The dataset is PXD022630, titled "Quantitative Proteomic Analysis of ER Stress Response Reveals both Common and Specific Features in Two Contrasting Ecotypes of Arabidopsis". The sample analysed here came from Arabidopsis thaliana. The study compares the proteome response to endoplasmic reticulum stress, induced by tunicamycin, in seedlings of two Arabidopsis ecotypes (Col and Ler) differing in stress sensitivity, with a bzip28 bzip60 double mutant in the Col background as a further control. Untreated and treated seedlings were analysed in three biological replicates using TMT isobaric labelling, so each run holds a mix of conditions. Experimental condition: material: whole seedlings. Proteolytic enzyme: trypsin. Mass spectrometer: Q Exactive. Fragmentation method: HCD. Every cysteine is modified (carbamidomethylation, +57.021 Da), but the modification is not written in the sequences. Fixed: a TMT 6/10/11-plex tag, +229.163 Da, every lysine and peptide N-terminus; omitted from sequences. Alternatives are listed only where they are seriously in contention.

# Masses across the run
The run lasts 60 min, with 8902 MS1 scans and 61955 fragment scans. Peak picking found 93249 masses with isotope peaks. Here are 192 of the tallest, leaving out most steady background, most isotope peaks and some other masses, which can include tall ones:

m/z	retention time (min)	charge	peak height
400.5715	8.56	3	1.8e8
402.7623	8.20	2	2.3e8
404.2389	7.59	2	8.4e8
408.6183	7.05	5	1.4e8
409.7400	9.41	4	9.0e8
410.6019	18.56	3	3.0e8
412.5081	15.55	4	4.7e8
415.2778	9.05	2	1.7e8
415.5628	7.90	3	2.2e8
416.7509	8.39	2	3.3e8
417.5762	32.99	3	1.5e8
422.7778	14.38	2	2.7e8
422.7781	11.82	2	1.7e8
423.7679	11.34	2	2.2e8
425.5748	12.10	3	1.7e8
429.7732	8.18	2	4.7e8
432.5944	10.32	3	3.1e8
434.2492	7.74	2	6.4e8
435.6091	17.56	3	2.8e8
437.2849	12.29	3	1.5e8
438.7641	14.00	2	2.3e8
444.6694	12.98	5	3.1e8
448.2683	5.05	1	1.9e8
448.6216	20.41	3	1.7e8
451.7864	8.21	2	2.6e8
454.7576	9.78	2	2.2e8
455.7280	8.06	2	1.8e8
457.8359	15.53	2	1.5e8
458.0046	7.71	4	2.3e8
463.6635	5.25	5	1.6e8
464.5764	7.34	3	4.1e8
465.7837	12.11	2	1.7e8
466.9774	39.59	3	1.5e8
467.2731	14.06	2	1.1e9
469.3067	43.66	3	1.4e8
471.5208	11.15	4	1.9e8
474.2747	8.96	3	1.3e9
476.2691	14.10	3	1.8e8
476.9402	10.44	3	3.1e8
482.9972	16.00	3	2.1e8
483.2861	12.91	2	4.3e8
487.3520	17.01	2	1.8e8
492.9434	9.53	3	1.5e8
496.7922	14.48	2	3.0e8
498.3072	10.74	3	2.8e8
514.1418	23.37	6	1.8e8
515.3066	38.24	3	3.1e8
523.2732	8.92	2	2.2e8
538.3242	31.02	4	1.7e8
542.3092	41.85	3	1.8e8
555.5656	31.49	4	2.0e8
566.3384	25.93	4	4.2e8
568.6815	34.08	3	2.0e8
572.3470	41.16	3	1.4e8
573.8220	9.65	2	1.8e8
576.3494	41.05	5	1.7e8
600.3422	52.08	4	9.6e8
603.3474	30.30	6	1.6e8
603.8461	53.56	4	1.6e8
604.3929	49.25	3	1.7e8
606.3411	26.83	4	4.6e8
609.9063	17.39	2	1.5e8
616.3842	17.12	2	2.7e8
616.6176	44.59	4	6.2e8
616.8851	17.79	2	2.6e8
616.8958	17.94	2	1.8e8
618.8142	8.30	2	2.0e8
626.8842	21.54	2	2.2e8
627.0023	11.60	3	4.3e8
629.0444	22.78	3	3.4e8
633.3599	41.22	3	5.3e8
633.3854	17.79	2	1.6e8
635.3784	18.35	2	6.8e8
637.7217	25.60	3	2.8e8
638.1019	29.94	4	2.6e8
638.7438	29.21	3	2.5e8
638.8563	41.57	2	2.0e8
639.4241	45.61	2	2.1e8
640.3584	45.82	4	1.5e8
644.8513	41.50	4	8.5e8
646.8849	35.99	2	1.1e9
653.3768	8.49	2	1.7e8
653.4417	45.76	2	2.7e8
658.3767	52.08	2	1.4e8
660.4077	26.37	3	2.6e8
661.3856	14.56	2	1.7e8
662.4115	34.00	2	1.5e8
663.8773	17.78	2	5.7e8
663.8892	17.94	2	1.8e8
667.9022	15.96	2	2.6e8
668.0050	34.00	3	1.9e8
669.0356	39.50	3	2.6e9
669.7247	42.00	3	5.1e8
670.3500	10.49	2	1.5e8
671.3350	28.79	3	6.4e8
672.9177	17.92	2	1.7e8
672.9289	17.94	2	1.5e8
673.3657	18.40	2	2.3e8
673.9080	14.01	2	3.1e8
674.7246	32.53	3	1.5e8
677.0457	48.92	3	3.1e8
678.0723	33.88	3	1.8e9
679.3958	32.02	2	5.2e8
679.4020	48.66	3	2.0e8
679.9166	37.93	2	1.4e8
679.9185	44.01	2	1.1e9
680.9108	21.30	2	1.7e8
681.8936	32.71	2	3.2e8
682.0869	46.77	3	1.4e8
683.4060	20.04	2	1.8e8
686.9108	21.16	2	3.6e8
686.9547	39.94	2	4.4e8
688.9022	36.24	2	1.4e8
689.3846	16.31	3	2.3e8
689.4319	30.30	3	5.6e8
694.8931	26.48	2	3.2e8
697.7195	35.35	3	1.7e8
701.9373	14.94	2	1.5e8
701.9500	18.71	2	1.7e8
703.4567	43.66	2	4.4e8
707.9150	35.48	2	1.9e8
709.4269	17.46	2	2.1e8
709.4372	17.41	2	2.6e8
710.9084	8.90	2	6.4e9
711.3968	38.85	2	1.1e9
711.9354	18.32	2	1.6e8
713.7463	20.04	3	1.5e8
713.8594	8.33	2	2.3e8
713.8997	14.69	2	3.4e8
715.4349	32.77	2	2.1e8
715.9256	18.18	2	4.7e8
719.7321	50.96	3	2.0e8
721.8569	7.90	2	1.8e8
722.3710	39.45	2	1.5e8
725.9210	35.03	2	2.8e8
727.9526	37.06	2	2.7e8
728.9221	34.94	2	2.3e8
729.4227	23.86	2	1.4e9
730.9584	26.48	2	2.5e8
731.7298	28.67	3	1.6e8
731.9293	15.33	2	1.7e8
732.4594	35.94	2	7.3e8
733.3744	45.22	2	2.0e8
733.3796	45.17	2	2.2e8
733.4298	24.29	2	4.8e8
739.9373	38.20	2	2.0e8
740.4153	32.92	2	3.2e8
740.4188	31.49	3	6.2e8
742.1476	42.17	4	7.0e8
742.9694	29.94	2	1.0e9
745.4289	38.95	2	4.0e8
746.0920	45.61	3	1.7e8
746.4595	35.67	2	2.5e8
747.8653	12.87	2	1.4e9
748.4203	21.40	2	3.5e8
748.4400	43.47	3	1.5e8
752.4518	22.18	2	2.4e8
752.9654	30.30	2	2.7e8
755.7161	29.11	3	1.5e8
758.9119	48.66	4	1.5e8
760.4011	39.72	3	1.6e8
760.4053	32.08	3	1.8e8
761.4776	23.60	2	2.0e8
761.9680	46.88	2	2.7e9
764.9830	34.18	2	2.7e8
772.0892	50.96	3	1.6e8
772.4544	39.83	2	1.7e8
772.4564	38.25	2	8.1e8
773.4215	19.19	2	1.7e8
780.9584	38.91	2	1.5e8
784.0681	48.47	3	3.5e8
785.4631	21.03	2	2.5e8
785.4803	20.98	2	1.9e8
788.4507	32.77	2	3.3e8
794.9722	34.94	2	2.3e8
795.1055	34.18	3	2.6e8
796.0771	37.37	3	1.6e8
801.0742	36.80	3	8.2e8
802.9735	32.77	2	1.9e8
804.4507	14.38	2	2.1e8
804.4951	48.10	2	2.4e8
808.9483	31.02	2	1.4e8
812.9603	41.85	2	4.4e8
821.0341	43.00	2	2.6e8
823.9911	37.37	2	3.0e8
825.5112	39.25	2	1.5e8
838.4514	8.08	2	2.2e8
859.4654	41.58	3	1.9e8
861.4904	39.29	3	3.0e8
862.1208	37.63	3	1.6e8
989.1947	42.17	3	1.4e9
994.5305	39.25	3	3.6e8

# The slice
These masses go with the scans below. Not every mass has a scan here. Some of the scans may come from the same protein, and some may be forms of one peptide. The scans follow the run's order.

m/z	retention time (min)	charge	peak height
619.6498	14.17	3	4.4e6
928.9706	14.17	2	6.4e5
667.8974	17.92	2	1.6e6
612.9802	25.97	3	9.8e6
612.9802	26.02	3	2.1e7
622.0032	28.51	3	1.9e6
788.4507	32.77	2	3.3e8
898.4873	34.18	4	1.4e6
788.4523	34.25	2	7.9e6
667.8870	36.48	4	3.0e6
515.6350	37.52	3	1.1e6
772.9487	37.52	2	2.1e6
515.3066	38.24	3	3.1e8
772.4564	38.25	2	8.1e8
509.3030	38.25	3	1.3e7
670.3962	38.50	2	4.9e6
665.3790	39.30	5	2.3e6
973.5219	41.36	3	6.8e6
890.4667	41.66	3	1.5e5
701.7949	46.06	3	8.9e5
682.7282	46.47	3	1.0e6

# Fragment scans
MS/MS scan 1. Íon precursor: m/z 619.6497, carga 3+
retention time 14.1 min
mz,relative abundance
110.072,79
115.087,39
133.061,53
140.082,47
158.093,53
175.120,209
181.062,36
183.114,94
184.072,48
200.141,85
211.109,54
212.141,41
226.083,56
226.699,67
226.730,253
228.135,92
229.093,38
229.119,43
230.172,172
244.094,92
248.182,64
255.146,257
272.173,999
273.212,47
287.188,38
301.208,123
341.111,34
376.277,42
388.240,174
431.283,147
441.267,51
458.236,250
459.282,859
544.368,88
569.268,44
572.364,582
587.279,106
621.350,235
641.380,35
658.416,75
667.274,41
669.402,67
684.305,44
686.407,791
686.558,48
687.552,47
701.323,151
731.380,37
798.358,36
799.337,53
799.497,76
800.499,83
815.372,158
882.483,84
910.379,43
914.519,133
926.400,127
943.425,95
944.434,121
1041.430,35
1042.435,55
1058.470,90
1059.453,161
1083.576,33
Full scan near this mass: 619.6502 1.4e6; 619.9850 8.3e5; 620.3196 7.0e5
Call: ASALNLDQNNEGEPR
Confidence: 0.90
Source protein: Beta-amylase 1, chloroplastic (BAM1, Q9LIR6)
Peaks accounted for: 158.093 = y1-NH3+, 175.120 = y1+, 200.141 = internal-LN-CO, 228.135 = internal-LN, 229.093 = internal-NN, 229.119 = internal-LD, 230.172 = cleaved tag, 244.094 = internal-DQ, 255.146 = y2-NH3+, 272.173 = y2+, 273.212 = a1+, 301.208 = b1+, 388.240 = b2+, 431.283 = a3+, 441.267 = b3-H2O+, 458.236 = y4+, 459.282 = b3+, 544.368 = a4+, 569.268 = y5-H2O+, 572.364 = b4+, 587.279 = y5+, 658.416 = a5+, 684.305 = y6-NH3+, 686.407 = b5+, 701.323 = y6+, 799.497 = b6+, 815.372 = y7+, 914.519 = b7+, 926.400 = y8-NH3+, 943.425 = y8+, 1041.430 = y9-NH3+, 1058.470 = y9+

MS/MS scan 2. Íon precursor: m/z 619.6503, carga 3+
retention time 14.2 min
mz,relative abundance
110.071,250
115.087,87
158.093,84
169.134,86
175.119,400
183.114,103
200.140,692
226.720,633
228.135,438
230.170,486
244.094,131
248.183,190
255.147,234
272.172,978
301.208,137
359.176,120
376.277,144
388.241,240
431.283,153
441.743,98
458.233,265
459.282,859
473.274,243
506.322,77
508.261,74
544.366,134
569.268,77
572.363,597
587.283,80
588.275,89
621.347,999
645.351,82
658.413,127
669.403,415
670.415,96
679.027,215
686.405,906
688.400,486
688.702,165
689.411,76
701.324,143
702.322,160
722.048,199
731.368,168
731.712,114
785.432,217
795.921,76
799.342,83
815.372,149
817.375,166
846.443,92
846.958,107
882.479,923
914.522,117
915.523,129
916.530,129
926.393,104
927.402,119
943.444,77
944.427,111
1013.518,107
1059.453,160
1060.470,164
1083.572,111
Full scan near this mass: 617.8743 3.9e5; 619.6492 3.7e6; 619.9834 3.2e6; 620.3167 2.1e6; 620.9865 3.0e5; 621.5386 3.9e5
Same precursor as scan 1 and at about the same time. The peaks in common include scan 1's b7+, y1+, y2+, y4+, y5+, y6+, y7+ and y8+.
Call: ASALNLDQNNEGEPR
Confidence: 0.90
Source protein: Beta-amylase 1, chloroplastic (BAM1, Q9LIR6)
Peaks accounted for: 158.093 = y1-NH3+, 175.119 = y1+, 230.170 = cleaved tag, 255.147 = y2-NH3+, 272.172 = y2+, 301.208 = b1+, 388.241 = b2+, 431.283 = a3+, 458.233 = y4+, 459.282 = b3+, 544.366 = a4+, 569.268 = y5-H2O+, 572.363 = b4+, 587.283 = y5+, 658.413 = a5+, 686.405 = b5+, 701.324 = y6+, 815.372 = y7+, 914.522 = b7+, 915.523 = b7+ M+1, 916.530 = b7+ M+2, 926.393 = y8-NH3+, 927.402 = y8-NH3+ M+1, 943.444 = y8+

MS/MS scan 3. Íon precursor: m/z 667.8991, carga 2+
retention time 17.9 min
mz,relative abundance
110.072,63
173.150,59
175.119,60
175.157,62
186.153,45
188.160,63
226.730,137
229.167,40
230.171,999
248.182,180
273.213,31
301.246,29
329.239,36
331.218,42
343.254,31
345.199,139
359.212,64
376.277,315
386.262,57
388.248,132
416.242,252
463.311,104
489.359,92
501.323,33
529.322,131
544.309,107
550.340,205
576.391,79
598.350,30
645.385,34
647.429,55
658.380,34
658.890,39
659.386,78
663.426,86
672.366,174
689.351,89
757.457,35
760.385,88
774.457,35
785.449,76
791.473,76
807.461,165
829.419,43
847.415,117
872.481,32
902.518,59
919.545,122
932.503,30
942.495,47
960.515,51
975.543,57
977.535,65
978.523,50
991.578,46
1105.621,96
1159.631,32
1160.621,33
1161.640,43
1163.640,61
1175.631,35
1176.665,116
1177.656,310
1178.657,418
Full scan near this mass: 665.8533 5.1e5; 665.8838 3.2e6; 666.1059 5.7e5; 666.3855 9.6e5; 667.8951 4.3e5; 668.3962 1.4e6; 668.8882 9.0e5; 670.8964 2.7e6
Call: WQQISSK
Confidence: 0.99
Source protein: Berberine bridge enzyme-like 24 (At5g44380, Q9FKV0)
Peaks accounted for: 230.171 = cleaved tag, 376.277 = y1+, 388.248 = a1+, 416.242 = b1+, 463.311 = y2+, 544.309 = b2+, 550.340 = y3+, 658.890 = precursor-H2O++, 659.386 = precursor-NH3++, 663.426 = y4+, 672.366 = b3+, 757.457 = a4+, 774.457 = y5-NH3+, 785.449 = b4+, 791.473 = y5+, 872.481 = b5+, 902.518 = y6-NH3+, 919.545 = y6+, 942.495 = b6-NH3+

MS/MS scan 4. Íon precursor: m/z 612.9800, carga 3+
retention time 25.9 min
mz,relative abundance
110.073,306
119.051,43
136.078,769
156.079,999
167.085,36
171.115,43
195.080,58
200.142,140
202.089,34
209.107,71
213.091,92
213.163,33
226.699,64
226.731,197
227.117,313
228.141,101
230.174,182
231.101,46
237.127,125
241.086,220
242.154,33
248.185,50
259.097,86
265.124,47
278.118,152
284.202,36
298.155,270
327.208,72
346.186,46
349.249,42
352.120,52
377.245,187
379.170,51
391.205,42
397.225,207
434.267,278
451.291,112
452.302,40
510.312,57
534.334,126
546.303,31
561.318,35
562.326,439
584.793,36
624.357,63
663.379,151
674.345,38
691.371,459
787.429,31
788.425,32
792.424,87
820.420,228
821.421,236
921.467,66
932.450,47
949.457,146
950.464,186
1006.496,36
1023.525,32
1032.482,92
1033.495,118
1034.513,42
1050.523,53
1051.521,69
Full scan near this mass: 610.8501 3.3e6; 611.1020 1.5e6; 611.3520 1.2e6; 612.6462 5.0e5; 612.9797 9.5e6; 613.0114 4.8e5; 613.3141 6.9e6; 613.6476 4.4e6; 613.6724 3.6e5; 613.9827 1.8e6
Call: FGQEEETYNIVAAH
Confidence: 0.99
Source protein: Photosystem II protein D1 (psbA, P83755)
Peaks accounted for: 110.073 = imm H, 136.078 = imm Y, 156.079 = y1+, 171.115 = internal-VA, 200.142 = internal-NI-CO, 209.107 = y2-H2O+, 213.091 = internal-ET-H2O, 213.163 = internal-IV, 227.117 = y2+, 228.141 = internal-NI, 230.174 = cleaved tag, 231.101 = internal-ET, 237.127 = internal-TY-CO, 241.086 = internal-EE-H2O, 242.154 = internal-VAA, 259.097 = internal-EE, 265.124 = internal-TY, 278.118 = internal-YN, 284.202 = internal-IVA, 298.155 = y3+, 327.208 = internal-NIV, 349.249 = a1+, 377.245 = b1+, 379.170 = internal-TYN, 391.205 = internal-YNI, 397.225 = y4+, 434.267 = b2+, 510.312 = y5+, 534.334 = a3+, 562.326 = b3+, 624.357 = y6+, 663.379 = a4+, 674.345 = b4-NH3+, 691.371 = b4+, 787.429 = y7+, 792.424 = a5+, 820.420 = b5+, 821.421 = b5+ M+1, 921.467 = a6+, 949.457 = b6+, 1033.495 = b7-NH3+, 1034.513 = b7-NH3+ M+1

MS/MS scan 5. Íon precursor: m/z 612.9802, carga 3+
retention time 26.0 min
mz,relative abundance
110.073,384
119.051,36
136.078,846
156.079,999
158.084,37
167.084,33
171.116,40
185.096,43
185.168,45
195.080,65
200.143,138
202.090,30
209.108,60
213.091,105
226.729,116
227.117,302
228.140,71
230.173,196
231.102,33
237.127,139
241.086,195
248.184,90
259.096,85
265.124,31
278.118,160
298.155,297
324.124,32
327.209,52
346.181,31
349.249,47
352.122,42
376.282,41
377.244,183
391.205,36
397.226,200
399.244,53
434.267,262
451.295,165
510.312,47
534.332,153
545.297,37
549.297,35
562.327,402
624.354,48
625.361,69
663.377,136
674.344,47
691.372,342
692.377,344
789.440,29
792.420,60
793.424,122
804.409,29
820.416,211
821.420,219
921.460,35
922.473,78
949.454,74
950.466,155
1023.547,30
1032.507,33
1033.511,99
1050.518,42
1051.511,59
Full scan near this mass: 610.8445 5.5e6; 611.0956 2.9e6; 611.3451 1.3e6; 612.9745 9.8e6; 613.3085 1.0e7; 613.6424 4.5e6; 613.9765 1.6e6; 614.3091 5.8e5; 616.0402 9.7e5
Same precursor as scan 4 and at about the same time. Shared peaks include that scan's b5+, b6+, y1+, y2+, y3+, y4+, y5+ and y6+.
Call: FGQEEETYNIVAAH
Confidence: 0.99
Source protein: Photosystem II protein D1 (psbA, P83755)
Peaks accounted for: 110.073 = imm H, 136.078 = imm Y, 156.079 = y1+, 171.116 = internal-VA, 200.143 = internal-NI-CO, 209.108 = y2-H2O+, 213.091 = internal-ET-H2O, 227.117 = y2+, 228.140 = internal-NI, 230.173 = cleaved tag, 231.102 = internal-ET, 237.127 = internal-TY-CO, 241.086 = internal-EE-H2O, 259.096 = internal-EE, 265.124 = internal-TY, 278.118 = internal-YN, 298.155 = y3+, 327.209 = internal-NIV, 349.249 = a1+, 377.244 = b1+, 391.205 = internal-YNI, 397.226 = y4+, 434.267 = b2+, 510.312 = y5+, 534.332 = a3+, 545.297 = b3-NH3+, 562.327 = b3+, 624.354 = y6+, 663.377 = a4+, 674.344 = b4-NH3+, 691.372 = b4+, 792.420 = a5+, 820.416 = b5+, 821.420 = b5+ M+1, 921.460 = a6+, 949.454 = b6+, 1032.507 = b7-H2O+, 1050.518 = b7+

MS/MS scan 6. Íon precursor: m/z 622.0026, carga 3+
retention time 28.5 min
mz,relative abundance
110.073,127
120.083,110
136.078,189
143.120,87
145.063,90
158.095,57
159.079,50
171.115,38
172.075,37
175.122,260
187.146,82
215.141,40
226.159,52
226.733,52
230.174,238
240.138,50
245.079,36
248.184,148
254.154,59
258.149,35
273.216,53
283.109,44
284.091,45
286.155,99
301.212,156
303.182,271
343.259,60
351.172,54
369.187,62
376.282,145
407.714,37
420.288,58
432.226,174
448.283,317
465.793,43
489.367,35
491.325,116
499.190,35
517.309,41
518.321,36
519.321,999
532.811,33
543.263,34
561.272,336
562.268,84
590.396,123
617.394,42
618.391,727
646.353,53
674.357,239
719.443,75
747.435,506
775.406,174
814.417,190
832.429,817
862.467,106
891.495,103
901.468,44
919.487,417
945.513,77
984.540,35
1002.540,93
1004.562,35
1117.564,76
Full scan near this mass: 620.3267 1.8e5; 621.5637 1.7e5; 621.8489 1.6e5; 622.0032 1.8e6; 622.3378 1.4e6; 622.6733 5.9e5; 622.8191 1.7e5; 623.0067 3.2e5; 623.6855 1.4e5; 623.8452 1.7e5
Call: AFAVEN[+0.9840]GIGTIEEQR
Confidence: 0.99
Source protein: Beta-amylase 1, chloroplastic (BAM1, Q9LIR6)
Peaks accounted for: 120.083 = imm F, 143.120 = internal-AV-CO, 158.095 = y1-NH3+, 159.079 = internal-GT, 171.115 = internal-AV, 175.122 = y1+, 187.146 = internal-TI-CO, 215.141 = internal-TI, 230.174 = cleaved tag, 245.079 = internal-EN[+0.9840], 273.216 = a1+, 286.155 = y2-NH3+, 301.212 = b1+, 303.182 = y2+, 407.714 = y7-H2O++, 420.288 = a2+, 432.226 = y3+, 448.283 = b2+, 491.325 = a3+, 519.321 = b3+, 543.263 = y4-H2O+, 561.272 = y4+, 562.268 = y4+ M+1, 590.396 = a4+, 618.391 = b4+, 674.357 = y5+, 719.443 = a5+, 747.435 = b5+, 775.406 = y6+, 814.417 = y7-H2O+, 832.429 = y7+, 862.467 = b6+, 891.495 = a7+, 901.468 = b7-H2O+, 919.487 = b7+, 945.513 = y8+, 1002.540 = y9+, 1117.564 = y10+

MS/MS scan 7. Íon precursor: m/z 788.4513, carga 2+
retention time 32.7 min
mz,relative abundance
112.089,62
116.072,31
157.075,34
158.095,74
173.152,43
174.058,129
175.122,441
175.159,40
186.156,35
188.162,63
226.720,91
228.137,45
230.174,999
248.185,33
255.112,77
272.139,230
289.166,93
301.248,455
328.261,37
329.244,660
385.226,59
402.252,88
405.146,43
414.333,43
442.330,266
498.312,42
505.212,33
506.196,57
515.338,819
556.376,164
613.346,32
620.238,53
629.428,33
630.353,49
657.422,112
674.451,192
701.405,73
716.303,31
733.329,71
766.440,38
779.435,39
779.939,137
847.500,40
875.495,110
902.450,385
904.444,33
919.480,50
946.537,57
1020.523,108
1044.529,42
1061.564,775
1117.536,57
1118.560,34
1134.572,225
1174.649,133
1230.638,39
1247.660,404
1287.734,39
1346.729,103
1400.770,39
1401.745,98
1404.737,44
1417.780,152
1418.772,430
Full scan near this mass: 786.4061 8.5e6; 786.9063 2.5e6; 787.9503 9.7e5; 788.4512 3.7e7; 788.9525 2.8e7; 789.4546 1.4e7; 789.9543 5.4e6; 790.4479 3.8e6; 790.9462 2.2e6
Call: VINTW[+31.9898]ADIINR
Confidence: 0.90
Source protein: Photosystem II protein D1 (psbA, P83755)
Peaks accounted for: 112.089 = imm R-NH3, 158.095 = y1-NH3+, 175.122 = y1+, 228.137 = internal-IN, 230.174 = cleaved tag, 272.139 = y2-NH3+, 289.166 = y2+, 301.248 = a1+, 329.244 = b1+, 385.226 = y3-NH3+, 402.252 = y3+, 405.146 = internal-W[+31.9898]AD, 414.333 = a2+, 442.330 = b2+, 498.312 = y4-NH3+, 505.212 = internal-NTW[+31.9898]A, 506.196 = internal-TW[+31.9898]AD, 515.338 = y4+, 556.376 = b3+, 613.346 = y5-NH3+, 629.428 = a4+, 657.422 = b4+, 701.405 = y6+, 779.939 = precursor-NH3++, 847.500 = a5+, 875.495 = b5+, 902.450 = y7-NH3+, 919.480 = y7+, 946.537 = b6+, 1020.523 = y8+, 1044.529 = b7-NH3+, 1061.564 = b7+, 1117.536 = y9-NH3+, 1134.572 = y9+, 1174.649 = b8+, 1230.638 = y10-NH3+, 1247.660 = y10+, 1287.734 = b9+

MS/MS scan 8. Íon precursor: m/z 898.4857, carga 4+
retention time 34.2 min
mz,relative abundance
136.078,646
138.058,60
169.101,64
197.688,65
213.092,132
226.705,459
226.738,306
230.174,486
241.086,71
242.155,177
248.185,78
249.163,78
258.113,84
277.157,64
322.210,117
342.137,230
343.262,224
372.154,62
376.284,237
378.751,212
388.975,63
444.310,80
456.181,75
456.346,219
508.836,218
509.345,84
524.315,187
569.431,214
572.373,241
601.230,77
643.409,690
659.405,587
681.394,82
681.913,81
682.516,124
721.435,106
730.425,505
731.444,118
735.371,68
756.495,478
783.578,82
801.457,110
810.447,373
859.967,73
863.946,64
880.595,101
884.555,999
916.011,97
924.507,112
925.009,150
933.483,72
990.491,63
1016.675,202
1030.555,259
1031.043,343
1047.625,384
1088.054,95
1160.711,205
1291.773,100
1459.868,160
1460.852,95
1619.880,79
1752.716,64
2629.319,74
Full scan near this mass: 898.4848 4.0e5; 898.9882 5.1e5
Call: TLQALQYIQENPDEVCPAGW[+31.9898]KPGEK
Confidence: 0.85
Source protein: 2-Cys peroxiredoxin BAS1, chloroplastic (BAS1, Q96291)
Peaks accounted for: 136.078 = imm Y, 169.101 = internal-PA, 213.092 = internal-PD, 230.174 = cleaved tag, 242.155 = internal-LQ, 249.163 = internal-YI-CO, 258.113 = internal-QE, 277.157 = internal-YI, 342.137 = internal-PDE, 372.154 = internal-QEN, 376.284 = y1+, 444.310 = b2+, 456.181 = internal-ENPD, 508.836 = y5++, 509.345 = y5++ M+1, 572.373 = b3+, 643.409 = b4+, 659.405 = y4+, 681.913 = y8++, 721.435 = y9-H2O++, 730.425 = y9++, 756.495 = b5+, 801.457 = y10-H2O++, 810.447 = y10++, 859.967 = y11++, 884.555 = b6+, 916.011 = y12-NH3++, 924.507 = y12++, 925.009 = y12++ M+1, 1016.675 = y5+, 1030.555 = y14++, 1031.043 = y14++ M+1, 1047.625 = b7+, 1160.711 = b8+, 1291.773 = y7+, 1459.868 = y9+, 1460.852 = y9+ M+1, 1619.880 = y10+

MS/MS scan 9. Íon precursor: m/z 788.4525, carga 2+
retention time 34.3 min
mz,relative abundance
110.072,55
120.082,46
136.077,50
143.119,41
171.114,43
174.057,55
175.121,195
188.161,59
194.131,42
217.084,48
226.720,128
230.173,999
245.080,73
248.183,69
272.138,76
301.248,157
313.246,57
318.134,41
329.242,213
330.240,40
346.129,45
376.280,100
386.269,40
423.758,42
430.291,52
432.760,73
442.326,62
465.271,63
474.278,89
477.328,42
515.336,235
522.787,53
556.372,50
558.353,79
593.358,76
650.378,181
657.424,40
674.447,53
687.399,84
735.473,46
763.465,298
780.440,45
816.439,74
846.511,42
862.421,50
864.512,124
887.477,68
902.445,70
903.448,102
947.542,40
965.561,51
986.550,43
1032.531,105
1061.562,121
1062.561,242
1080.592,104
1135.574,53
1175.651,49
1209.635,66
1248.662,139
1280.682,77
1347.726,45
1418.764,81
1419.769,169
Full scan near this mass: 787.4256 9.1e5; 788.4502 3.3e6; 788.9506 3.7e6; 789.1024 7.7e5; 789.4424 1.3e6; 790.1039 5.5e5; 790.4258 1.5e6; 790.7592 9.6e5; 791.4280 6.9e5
Same precursor as scan 7, but 2 min later. Recurring here: that scan's b1+, b2+, b3+, b4+, b7+, y1+ and y4+.
Call: VINTW[+31.9898]ADIINR
Confidence: 0.85
Source protein: Photosystem II protein D1 (psbA, P83755)
Peaks accounted for: 175.121 = y1+, 230.173 = cleaved tag, 272.138 = y2-NH3+, 301.248 = a1+, 329.242 = b1+, 330.240 = b1+ M+1, 442.326 = b2+, 515.336 = y4+, 556.372 = b3+, 657.424 = b4+, 902.445 = y7-NH3+, 1061.562 = b7+

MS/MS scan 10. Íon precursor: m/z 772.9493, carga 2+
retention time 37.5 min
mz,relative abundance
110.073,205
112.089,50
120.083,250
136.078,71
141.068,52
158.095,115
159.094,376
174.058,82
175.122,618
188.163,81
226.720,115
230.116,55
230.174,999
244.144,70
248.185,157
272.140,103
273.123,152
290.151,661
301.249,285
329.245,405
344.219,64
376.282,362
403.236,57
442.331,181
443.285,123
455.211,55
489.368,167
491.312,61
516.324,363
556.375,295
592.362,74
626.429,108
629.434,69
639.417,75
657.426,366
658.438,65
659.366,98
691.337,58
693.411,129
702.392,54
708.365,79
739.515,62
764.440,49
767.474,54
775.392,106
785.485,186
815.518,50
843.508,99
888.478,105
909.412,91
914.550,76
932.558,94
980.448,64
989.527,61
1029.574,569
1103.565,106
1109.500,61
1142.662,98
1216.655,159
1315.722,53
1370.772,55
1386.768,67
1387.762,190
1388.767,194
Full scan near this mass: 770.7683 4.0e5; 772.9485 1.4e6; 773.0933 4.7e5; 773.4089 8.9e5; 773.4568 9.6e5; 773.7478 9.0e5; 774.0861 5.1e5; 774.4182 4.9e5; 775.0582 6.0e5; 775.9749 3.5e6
Compared with scan 7, this peptide measures about 31.00 Da lighter. The peaks in common include that scan's b1+, b2+, b3+, b4+ and y1+. Shifted by that mass: that scan's y7+ to 888.478, y8+ to 989.527, y9+ to 1103.565, y10+ to 1216.655.
Call: VINTWADIIN[+0.9840]R
Confidence: 0.99
Source protein: Photosystem II protein D1 (psbA, P83755)
Peaks accounted for: 112.089 = imm R-NH3, 158.095 = y1-NH3+, 159.094 = imm W, 175.122 = y1+, 230.174 = cleaved tag, 272.140 = y2-H2O+, 273.123 = y2-NH3+, 290.151 = y2+, 301.249 = a1+, 329.245 = b1+, 403.236 = y3+, 442.331 = b2+, 516.324 = y4+, 556.375 = b3+, 629.434 = a4+, 639.417 = b4-H2O+, 657.426 = b4+, 658.438 = b4+ M+1, 702.392 = y6+, 764.440 = precursor-NH3++, 815.518 = a5+, 843.508 = b5+, 888.478 = y7+, 914.550 = b6+, 989.527 = y8+, 1029.574 = b7+, 1103.565 = y9+, 1142.662 = b8+, 1216.655 = y10+, 1370.772 = b10+

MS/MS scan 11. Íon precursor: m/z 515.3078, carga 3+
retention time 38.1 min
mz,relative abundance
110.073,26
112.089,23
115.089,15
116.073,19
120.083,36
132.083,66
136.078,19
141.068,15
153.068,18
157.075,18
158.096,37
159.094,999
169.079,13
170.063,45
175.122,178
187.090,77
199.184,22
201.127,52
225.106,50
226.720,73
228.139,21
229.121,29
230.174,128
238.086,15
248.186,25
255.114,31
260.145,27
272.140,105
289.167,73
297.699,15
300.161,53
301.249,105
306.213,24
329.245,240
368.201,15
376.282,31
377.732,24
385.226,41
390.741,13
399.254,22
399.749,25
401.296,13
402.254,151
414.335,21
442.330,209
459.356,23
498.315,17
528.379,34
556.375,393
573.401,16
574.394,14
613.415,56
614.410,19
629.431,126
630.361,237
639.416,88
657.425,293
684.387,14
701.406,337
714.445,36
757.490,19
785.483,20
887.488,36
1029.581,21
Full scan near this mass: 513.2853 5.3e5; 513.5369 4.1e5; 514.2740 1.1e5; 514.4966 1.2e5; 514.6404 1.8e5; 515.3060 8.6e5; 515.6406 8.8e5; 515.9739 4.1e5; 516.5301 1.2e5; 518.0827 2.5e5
Against scan 10, the neutral mass is about 0.98 Da lighter. Recurring here: that scan's b1+, b2+, b3+, b4+, b7+ and y1+. Moved by the same mass: scan 10's y2+ to 289.167, y3+ to 402.254, y6+ to 701.406, y7+ to 887.488.
Call: VINTWADIINR
Confidence: 0.99
Source protein: Photosystem II protein D1 (psbA, P83755)
Peaks accounted for: 112.089 = imm R-NH3, 158.096 = y1-NH3+, 159.094 = imm W, 175.122 = y1+, 201.127 = internal-DI-CO, 228.139 = internal-IN, 229.121 = internal-DI, 230.174 = cleaved tag, 272.140 = y2-NH3+, 289.167 = y2+, 300.161 = internal-ADI, 301.249 = a1+, 329.245 = b1+, 368.201 = y9+++, 385.226 = y3-NH3+, 402.254 = y3+, 414.335 = a2+, 442.330 = b2+, 498.315 = y4-NH3+, 528.379 = a3+, 556.375 = b3+, 629.431 = a4+, 639.416 = b4-H2O+, 657.425 = b4+, 701.406 = y6+, 887.488 = y7+, 1029.581 = b7+

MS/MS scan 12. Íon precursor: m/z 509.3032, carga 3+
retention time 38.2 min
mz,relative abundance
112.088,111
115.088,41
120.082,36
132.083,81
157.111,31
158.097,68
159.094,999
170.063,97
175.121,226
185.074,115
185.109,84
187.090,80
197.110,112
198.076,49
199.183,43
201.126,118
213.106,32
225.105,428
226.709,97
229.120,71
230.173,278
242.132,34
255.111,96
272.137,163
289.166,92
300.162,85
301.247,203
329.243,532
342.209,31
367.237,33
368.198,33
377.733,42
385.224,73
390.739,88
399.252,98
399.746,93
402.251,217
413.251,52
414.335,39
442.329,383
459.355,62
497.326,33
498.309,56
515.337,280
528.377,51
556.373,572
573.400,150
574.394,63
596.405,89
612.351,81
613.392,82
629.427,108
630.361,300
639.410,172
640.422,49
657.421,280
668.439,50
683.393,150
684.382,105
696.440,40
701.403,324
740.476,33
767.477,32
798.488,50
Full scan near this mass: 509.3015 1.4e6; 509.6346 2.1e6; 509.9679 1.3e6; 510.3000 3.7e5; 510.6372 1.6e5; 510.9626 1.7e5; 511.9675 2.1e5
Against scan 11, this peptide measures about 18.01 Da lighter. The peaks in common include that scan's b1+, b2+, b3+, y1+, y2+, y3+ and y6+. Moved by the same mass: scan 11's b4+ to 639.410.
Call: VINT[-18.0106]WADIINR
Confidence: 0.55
Source protein: Photosystem II protein D1 (psbA, P83755), if the peptide is right
Peaks accounted for: 112.088 = imm R-NH3, 157.111 = y1-H2O+, 158.097 = y1-NH3+, 159.094 = imm W, 175.121 = y1+, 201.126 = internal-DI-CO, 229.120 = internal-DI, 230.173 = cleaved tag, 272.137 = y2-NH3+, 289.166 = y2+, 300.162 = internal-ADI, 301.247 = a1+, 329.243 = b1+, 342.209 = internal-DII, 385.224 = y3-NH3+, 402.251 = y3+, 413.251 = internal-ADII, 414.335 = a2+, 442.329 = b2+, 497.326 = y4-H2O+, 498.309 = y4-NH3+, 515.337 = y4+, 528.377 = a3+, 556.373 = b3+, 612.351 = y5-H2O+, 630.361 = y5+, 639.410 = b4+, 640.422 = b4+ M+1, 683.393 = y6-H2O+, 684.382 = y6-NH3+, 701.403 = y6+

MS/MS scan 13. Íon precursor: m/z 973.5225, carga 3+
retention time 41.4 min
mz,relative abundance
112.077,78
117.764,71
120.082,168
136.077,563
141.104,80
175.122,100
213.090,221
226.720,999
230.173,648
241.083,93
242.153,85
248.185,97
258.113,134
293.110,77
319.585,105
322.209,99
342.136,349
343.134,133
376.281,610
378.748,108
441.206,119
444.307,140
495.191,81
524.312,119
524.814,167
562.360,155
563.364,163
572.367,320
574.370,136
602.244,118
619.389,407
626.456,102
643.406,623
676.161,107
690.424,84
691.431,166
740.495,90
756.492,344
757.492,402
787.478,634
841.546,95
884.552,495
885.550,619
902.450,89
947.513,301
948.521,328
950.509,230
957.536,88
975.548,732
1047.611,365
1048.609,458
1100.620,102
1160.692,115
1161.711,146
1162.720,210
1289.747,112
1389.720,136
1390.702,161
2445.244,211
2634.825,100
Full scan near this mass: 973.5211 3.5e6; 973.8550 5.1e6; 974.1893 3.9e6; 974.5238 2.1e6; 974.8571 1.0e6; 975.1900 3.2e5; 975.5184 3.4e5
Compared with scan 8, the neutral mass is about 672.37 Da lighter. Shared peaks include scan 8's b2+, b3+, b4+, b5+, b6+, b7+, b8+ and y1+. Moved by the same mass: that scan's y10+ to 947.513 (y6+ here).
Call: TLQALQYIQENPDEVCPAGWK
Confidence: 0.99
Source protein: 2-Cys peroxiredoxin BAS1, chloroplastic (BAS1, Q96291)
Peaks accounted for: 136.077 = imm Y, 230.173 = cleaved tag, 342.136 = internal-PDE, 343.134 = internal-PDE M+1, 376.281 = y1+, 441.206 = internal-PDEV, 444.307 = b2+, 562.360 = y2+, 572.367 = b3+, 619.389 = y3+, 643.406 = b4+, 690.424 = y4+, 756.492 = b5+, 787.478 = y5+, 884.552 = b6+, 947.513 = y6+, 948.521 = y6+ M+1, 1047.611 = b7+, 1048.609 = b7+ M+1, 1160.692 = b8+, 1161.711 = b8+ M+1

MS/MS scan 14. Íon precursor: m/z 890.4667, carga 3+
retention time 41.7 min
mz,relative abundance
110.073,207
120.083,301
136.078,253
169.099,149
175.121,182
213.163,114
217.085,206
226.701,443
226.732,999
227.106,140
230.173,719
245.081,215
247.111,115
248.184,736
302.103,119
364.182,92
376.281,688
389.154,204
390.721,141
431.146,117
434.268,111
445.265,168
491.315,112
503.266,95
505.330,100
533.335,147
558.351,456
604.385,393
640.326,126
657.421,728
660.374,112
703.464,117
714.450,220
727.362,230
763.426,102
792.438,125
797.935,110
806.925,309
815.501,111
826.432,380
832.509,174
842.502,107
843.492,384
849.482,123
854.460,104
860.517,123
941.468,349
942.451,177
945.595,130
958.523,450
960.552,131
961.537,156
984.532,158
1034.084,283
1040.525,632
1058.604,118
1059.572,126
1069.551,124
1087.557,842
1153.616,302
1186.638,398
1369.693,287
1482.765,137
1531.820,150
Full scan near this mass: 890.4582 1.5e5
Call: NTIVGEDEVLSEIVDVSHQAER picked at isotope +1
Confidence: 0.99
Source protein: K(+) efflux antiporter 2, chloroplastic (KEA2, O65272)
Peaks accounted for: 110.073 = imm H, 175.121 = y1+, 213.163 = internal-IV, 217.085 = internal-SE, 230.173 = cleaved tag, 245.081 = internal-ED, 302.103 = internal-GED, 364.182 = y6++, 431.146 = internal-GEDE, 445.265 = b2+, 503.266 = y4+, 558.351 = b3+, 640.326 = y5+, 657.421 = b4+, 714.450 = b5+, 727.362 = y6+, 815.501 = a6+, 826.432 = y7+, 843.492 = b6+, 941.468 = y8+, 958.523 = b7+, 1040.525 = y9+, 1059.572 = a8+, 1069.551 = b8-H2O+, 1087.557 = b8+, 1153.616 = y10+, 1186.638 = b9+, 1369.693 = y12+, 1482.765 = y13+

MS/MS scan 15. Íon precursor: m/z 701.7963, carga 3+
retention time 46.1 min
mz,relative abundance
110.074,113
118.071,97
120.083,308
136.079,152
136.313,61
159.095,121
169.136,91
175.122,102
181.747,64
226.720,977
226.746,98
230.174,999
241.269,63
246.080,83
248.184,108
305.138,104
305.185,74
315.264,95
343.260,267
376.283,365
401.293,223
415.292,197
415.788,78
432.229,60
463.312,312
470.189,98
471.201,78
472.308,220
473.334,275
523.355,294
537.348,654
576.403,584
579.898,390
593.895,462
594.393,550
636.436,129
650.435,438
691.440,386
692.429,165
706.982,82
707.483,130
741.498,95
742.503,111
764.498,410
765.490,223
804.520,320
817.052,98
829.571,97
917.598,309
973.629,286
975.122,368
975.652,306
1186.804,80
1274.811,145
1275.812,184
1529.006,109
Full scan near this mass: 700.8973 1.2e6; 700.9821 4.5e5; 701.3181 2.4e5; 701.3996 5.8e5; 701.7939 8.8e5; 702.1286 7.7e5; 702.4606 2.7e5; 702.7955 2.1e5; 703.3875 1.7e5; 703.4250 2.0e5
Call: IEKPFILLDLSK
Confidence: 0.99
Source protein: Berberine bridge enzyme-like 24 (At5g44380, Q9FKV0)
Peaks accounted for: 120.083 = imm F, 230.174 = cleaved tag, 315.264 = a1+, 343.260 = b1+, 376.283 = y1+, 415.292 = b3++, 415.788 = b3++ M+1, 463.312 = y2+, 472.308 = b2+, 537.348 = b5++, 576.403 = y3+, 593.895 = b6++, 594.393 = b6++ M+1, 650.435 = b7++, 691.440 = y4+, 706.982 = b8++, 707.483 = b8++ M+1, 764.498 = b9++, 804.520 = y5+, 829.571 = b3+, 917.598 = y6+, 1186.804 = b6+, 1274.811 = y9+, 1275.812 = y9+ M+1

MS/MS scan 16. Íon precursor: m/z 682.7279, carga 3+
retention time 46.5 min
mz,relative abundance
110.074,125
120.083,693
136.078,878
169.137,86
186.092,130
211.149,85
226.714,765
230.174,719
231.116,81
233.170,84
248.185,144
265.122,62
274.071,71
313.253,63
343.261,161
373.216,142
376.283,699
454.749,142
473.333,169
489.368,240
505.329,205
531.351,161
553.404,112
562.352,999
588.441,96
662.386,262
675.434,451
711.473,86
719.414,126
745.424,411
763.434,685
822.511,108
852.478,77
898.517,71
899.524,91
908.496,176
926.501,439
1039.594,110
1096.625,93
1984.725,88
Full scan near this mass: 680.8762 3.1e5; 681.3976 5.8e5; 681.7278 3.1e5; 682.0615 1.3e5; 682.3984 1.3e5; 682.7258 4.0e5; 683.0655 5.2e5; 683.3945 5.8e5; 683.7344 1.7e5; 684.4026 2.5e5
Call: TVTMTYLGQFLGEK
Confidence: 0.99
Source protein: Berberine bridge enzyme-like 24 (At5g44380, Q9FKV0)
Peaks accounted for: 120.083 = imm F, 136.078 = imm Y, 186.092 = internal-GQ, 230.174 = cleaved tag, 265.122 = internal-TY, 376.283 = y1+, 505.329 = y2+, 531.351 = b3+, 562.352 = y3+, 662.386 = b4+, 675.434 = y4+, 745.424 = b5-H2O+, 763.434 = b5+, 822.511 = y5+, 898.517 = a6+, 908.496 = b6-H2O+, 926.501 = b6+, 1039.594 = b7+, 1096.625 = b8+

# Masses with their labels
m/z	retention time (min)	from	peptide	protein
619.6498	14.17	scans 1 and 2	ASALNLDQNNEGEPR	BAM1
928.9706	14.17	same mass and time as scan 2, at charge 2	ASALNLDQNNEGEPR	BAM1
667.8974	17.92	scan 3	WQQISSK	At5g44380
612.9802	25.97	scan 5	FGQEEETYNIVAAH	psbA
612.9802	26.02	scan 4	FGQEEETYNIVAAH	psbA
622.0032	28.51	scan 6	AFAVEN[+0.9840]GIGTIEEQR	BAM1
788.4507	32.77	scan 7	VINTW[+31.9898]ADIINR	psbA
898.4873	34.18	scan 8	TLQALQYIQENPDEVCPAGW[+31.9898]KPGEK	BAS1
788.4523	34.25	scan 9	VINTW[+31.9898]ADIINR	psbA
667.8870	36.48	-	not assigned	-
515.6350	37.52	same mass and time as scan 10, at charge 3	VINTWADIIN[+0.9840]R	psbA
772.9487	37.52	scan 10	VINTWADIIN[+0.9840]R	psbA
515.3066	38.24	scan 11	VINTWADIINR	psbA
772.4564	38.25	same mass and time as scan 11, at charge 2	VINTWADIINR	psbA
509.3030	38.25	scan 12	VINT[-18.0106]WADIINR (uncertain)	psbA, if the peptide is right
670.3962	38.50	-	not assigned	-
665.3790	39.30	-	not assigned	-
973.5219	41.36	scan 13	TLQALQYIQENPDEVCPAGWK	BAS1
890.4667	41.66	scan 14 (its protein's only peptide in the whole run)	NTIVGEDEVLSEIVDVSHQAER picked at isotope +1	KEA2 (rests on one peptide)
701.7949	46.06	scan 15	IEKPFILLDLSK	At5g44380
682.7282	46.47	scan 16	TVTMTYLGQFLGEK	At5g44380

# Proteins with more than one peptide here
- Scans 1, 2 and 6: 2 peptides of Beta-amylase 1, chloroplastic (BAM1, Q9LIR6). These scans cover residues 75-89 and 494-508 of its 575 residues.
- Scans 3, 15 and 16: 3 peptides of Berberine bridge enzyme-like 24 (At5g44380, Q9FKV0). These scans cover residues 131-142, 284-290 and 311-324 of its 541 residues.
- Scans 4, 5, 7, 9, 10 and 11: 2 peptides of Photosystem II protein D1 (psbA, P83755). These scans cover residues 239-252 and 313-323 of its 353 residues. Scan 12 may belong here too.
- Scans 8 and 13: 2 peptides of 2-Cys peroxiredoxin BAS1, chloroplastic (BAS1, Q96291). These scans cover residues 226-250 of its 266 residues.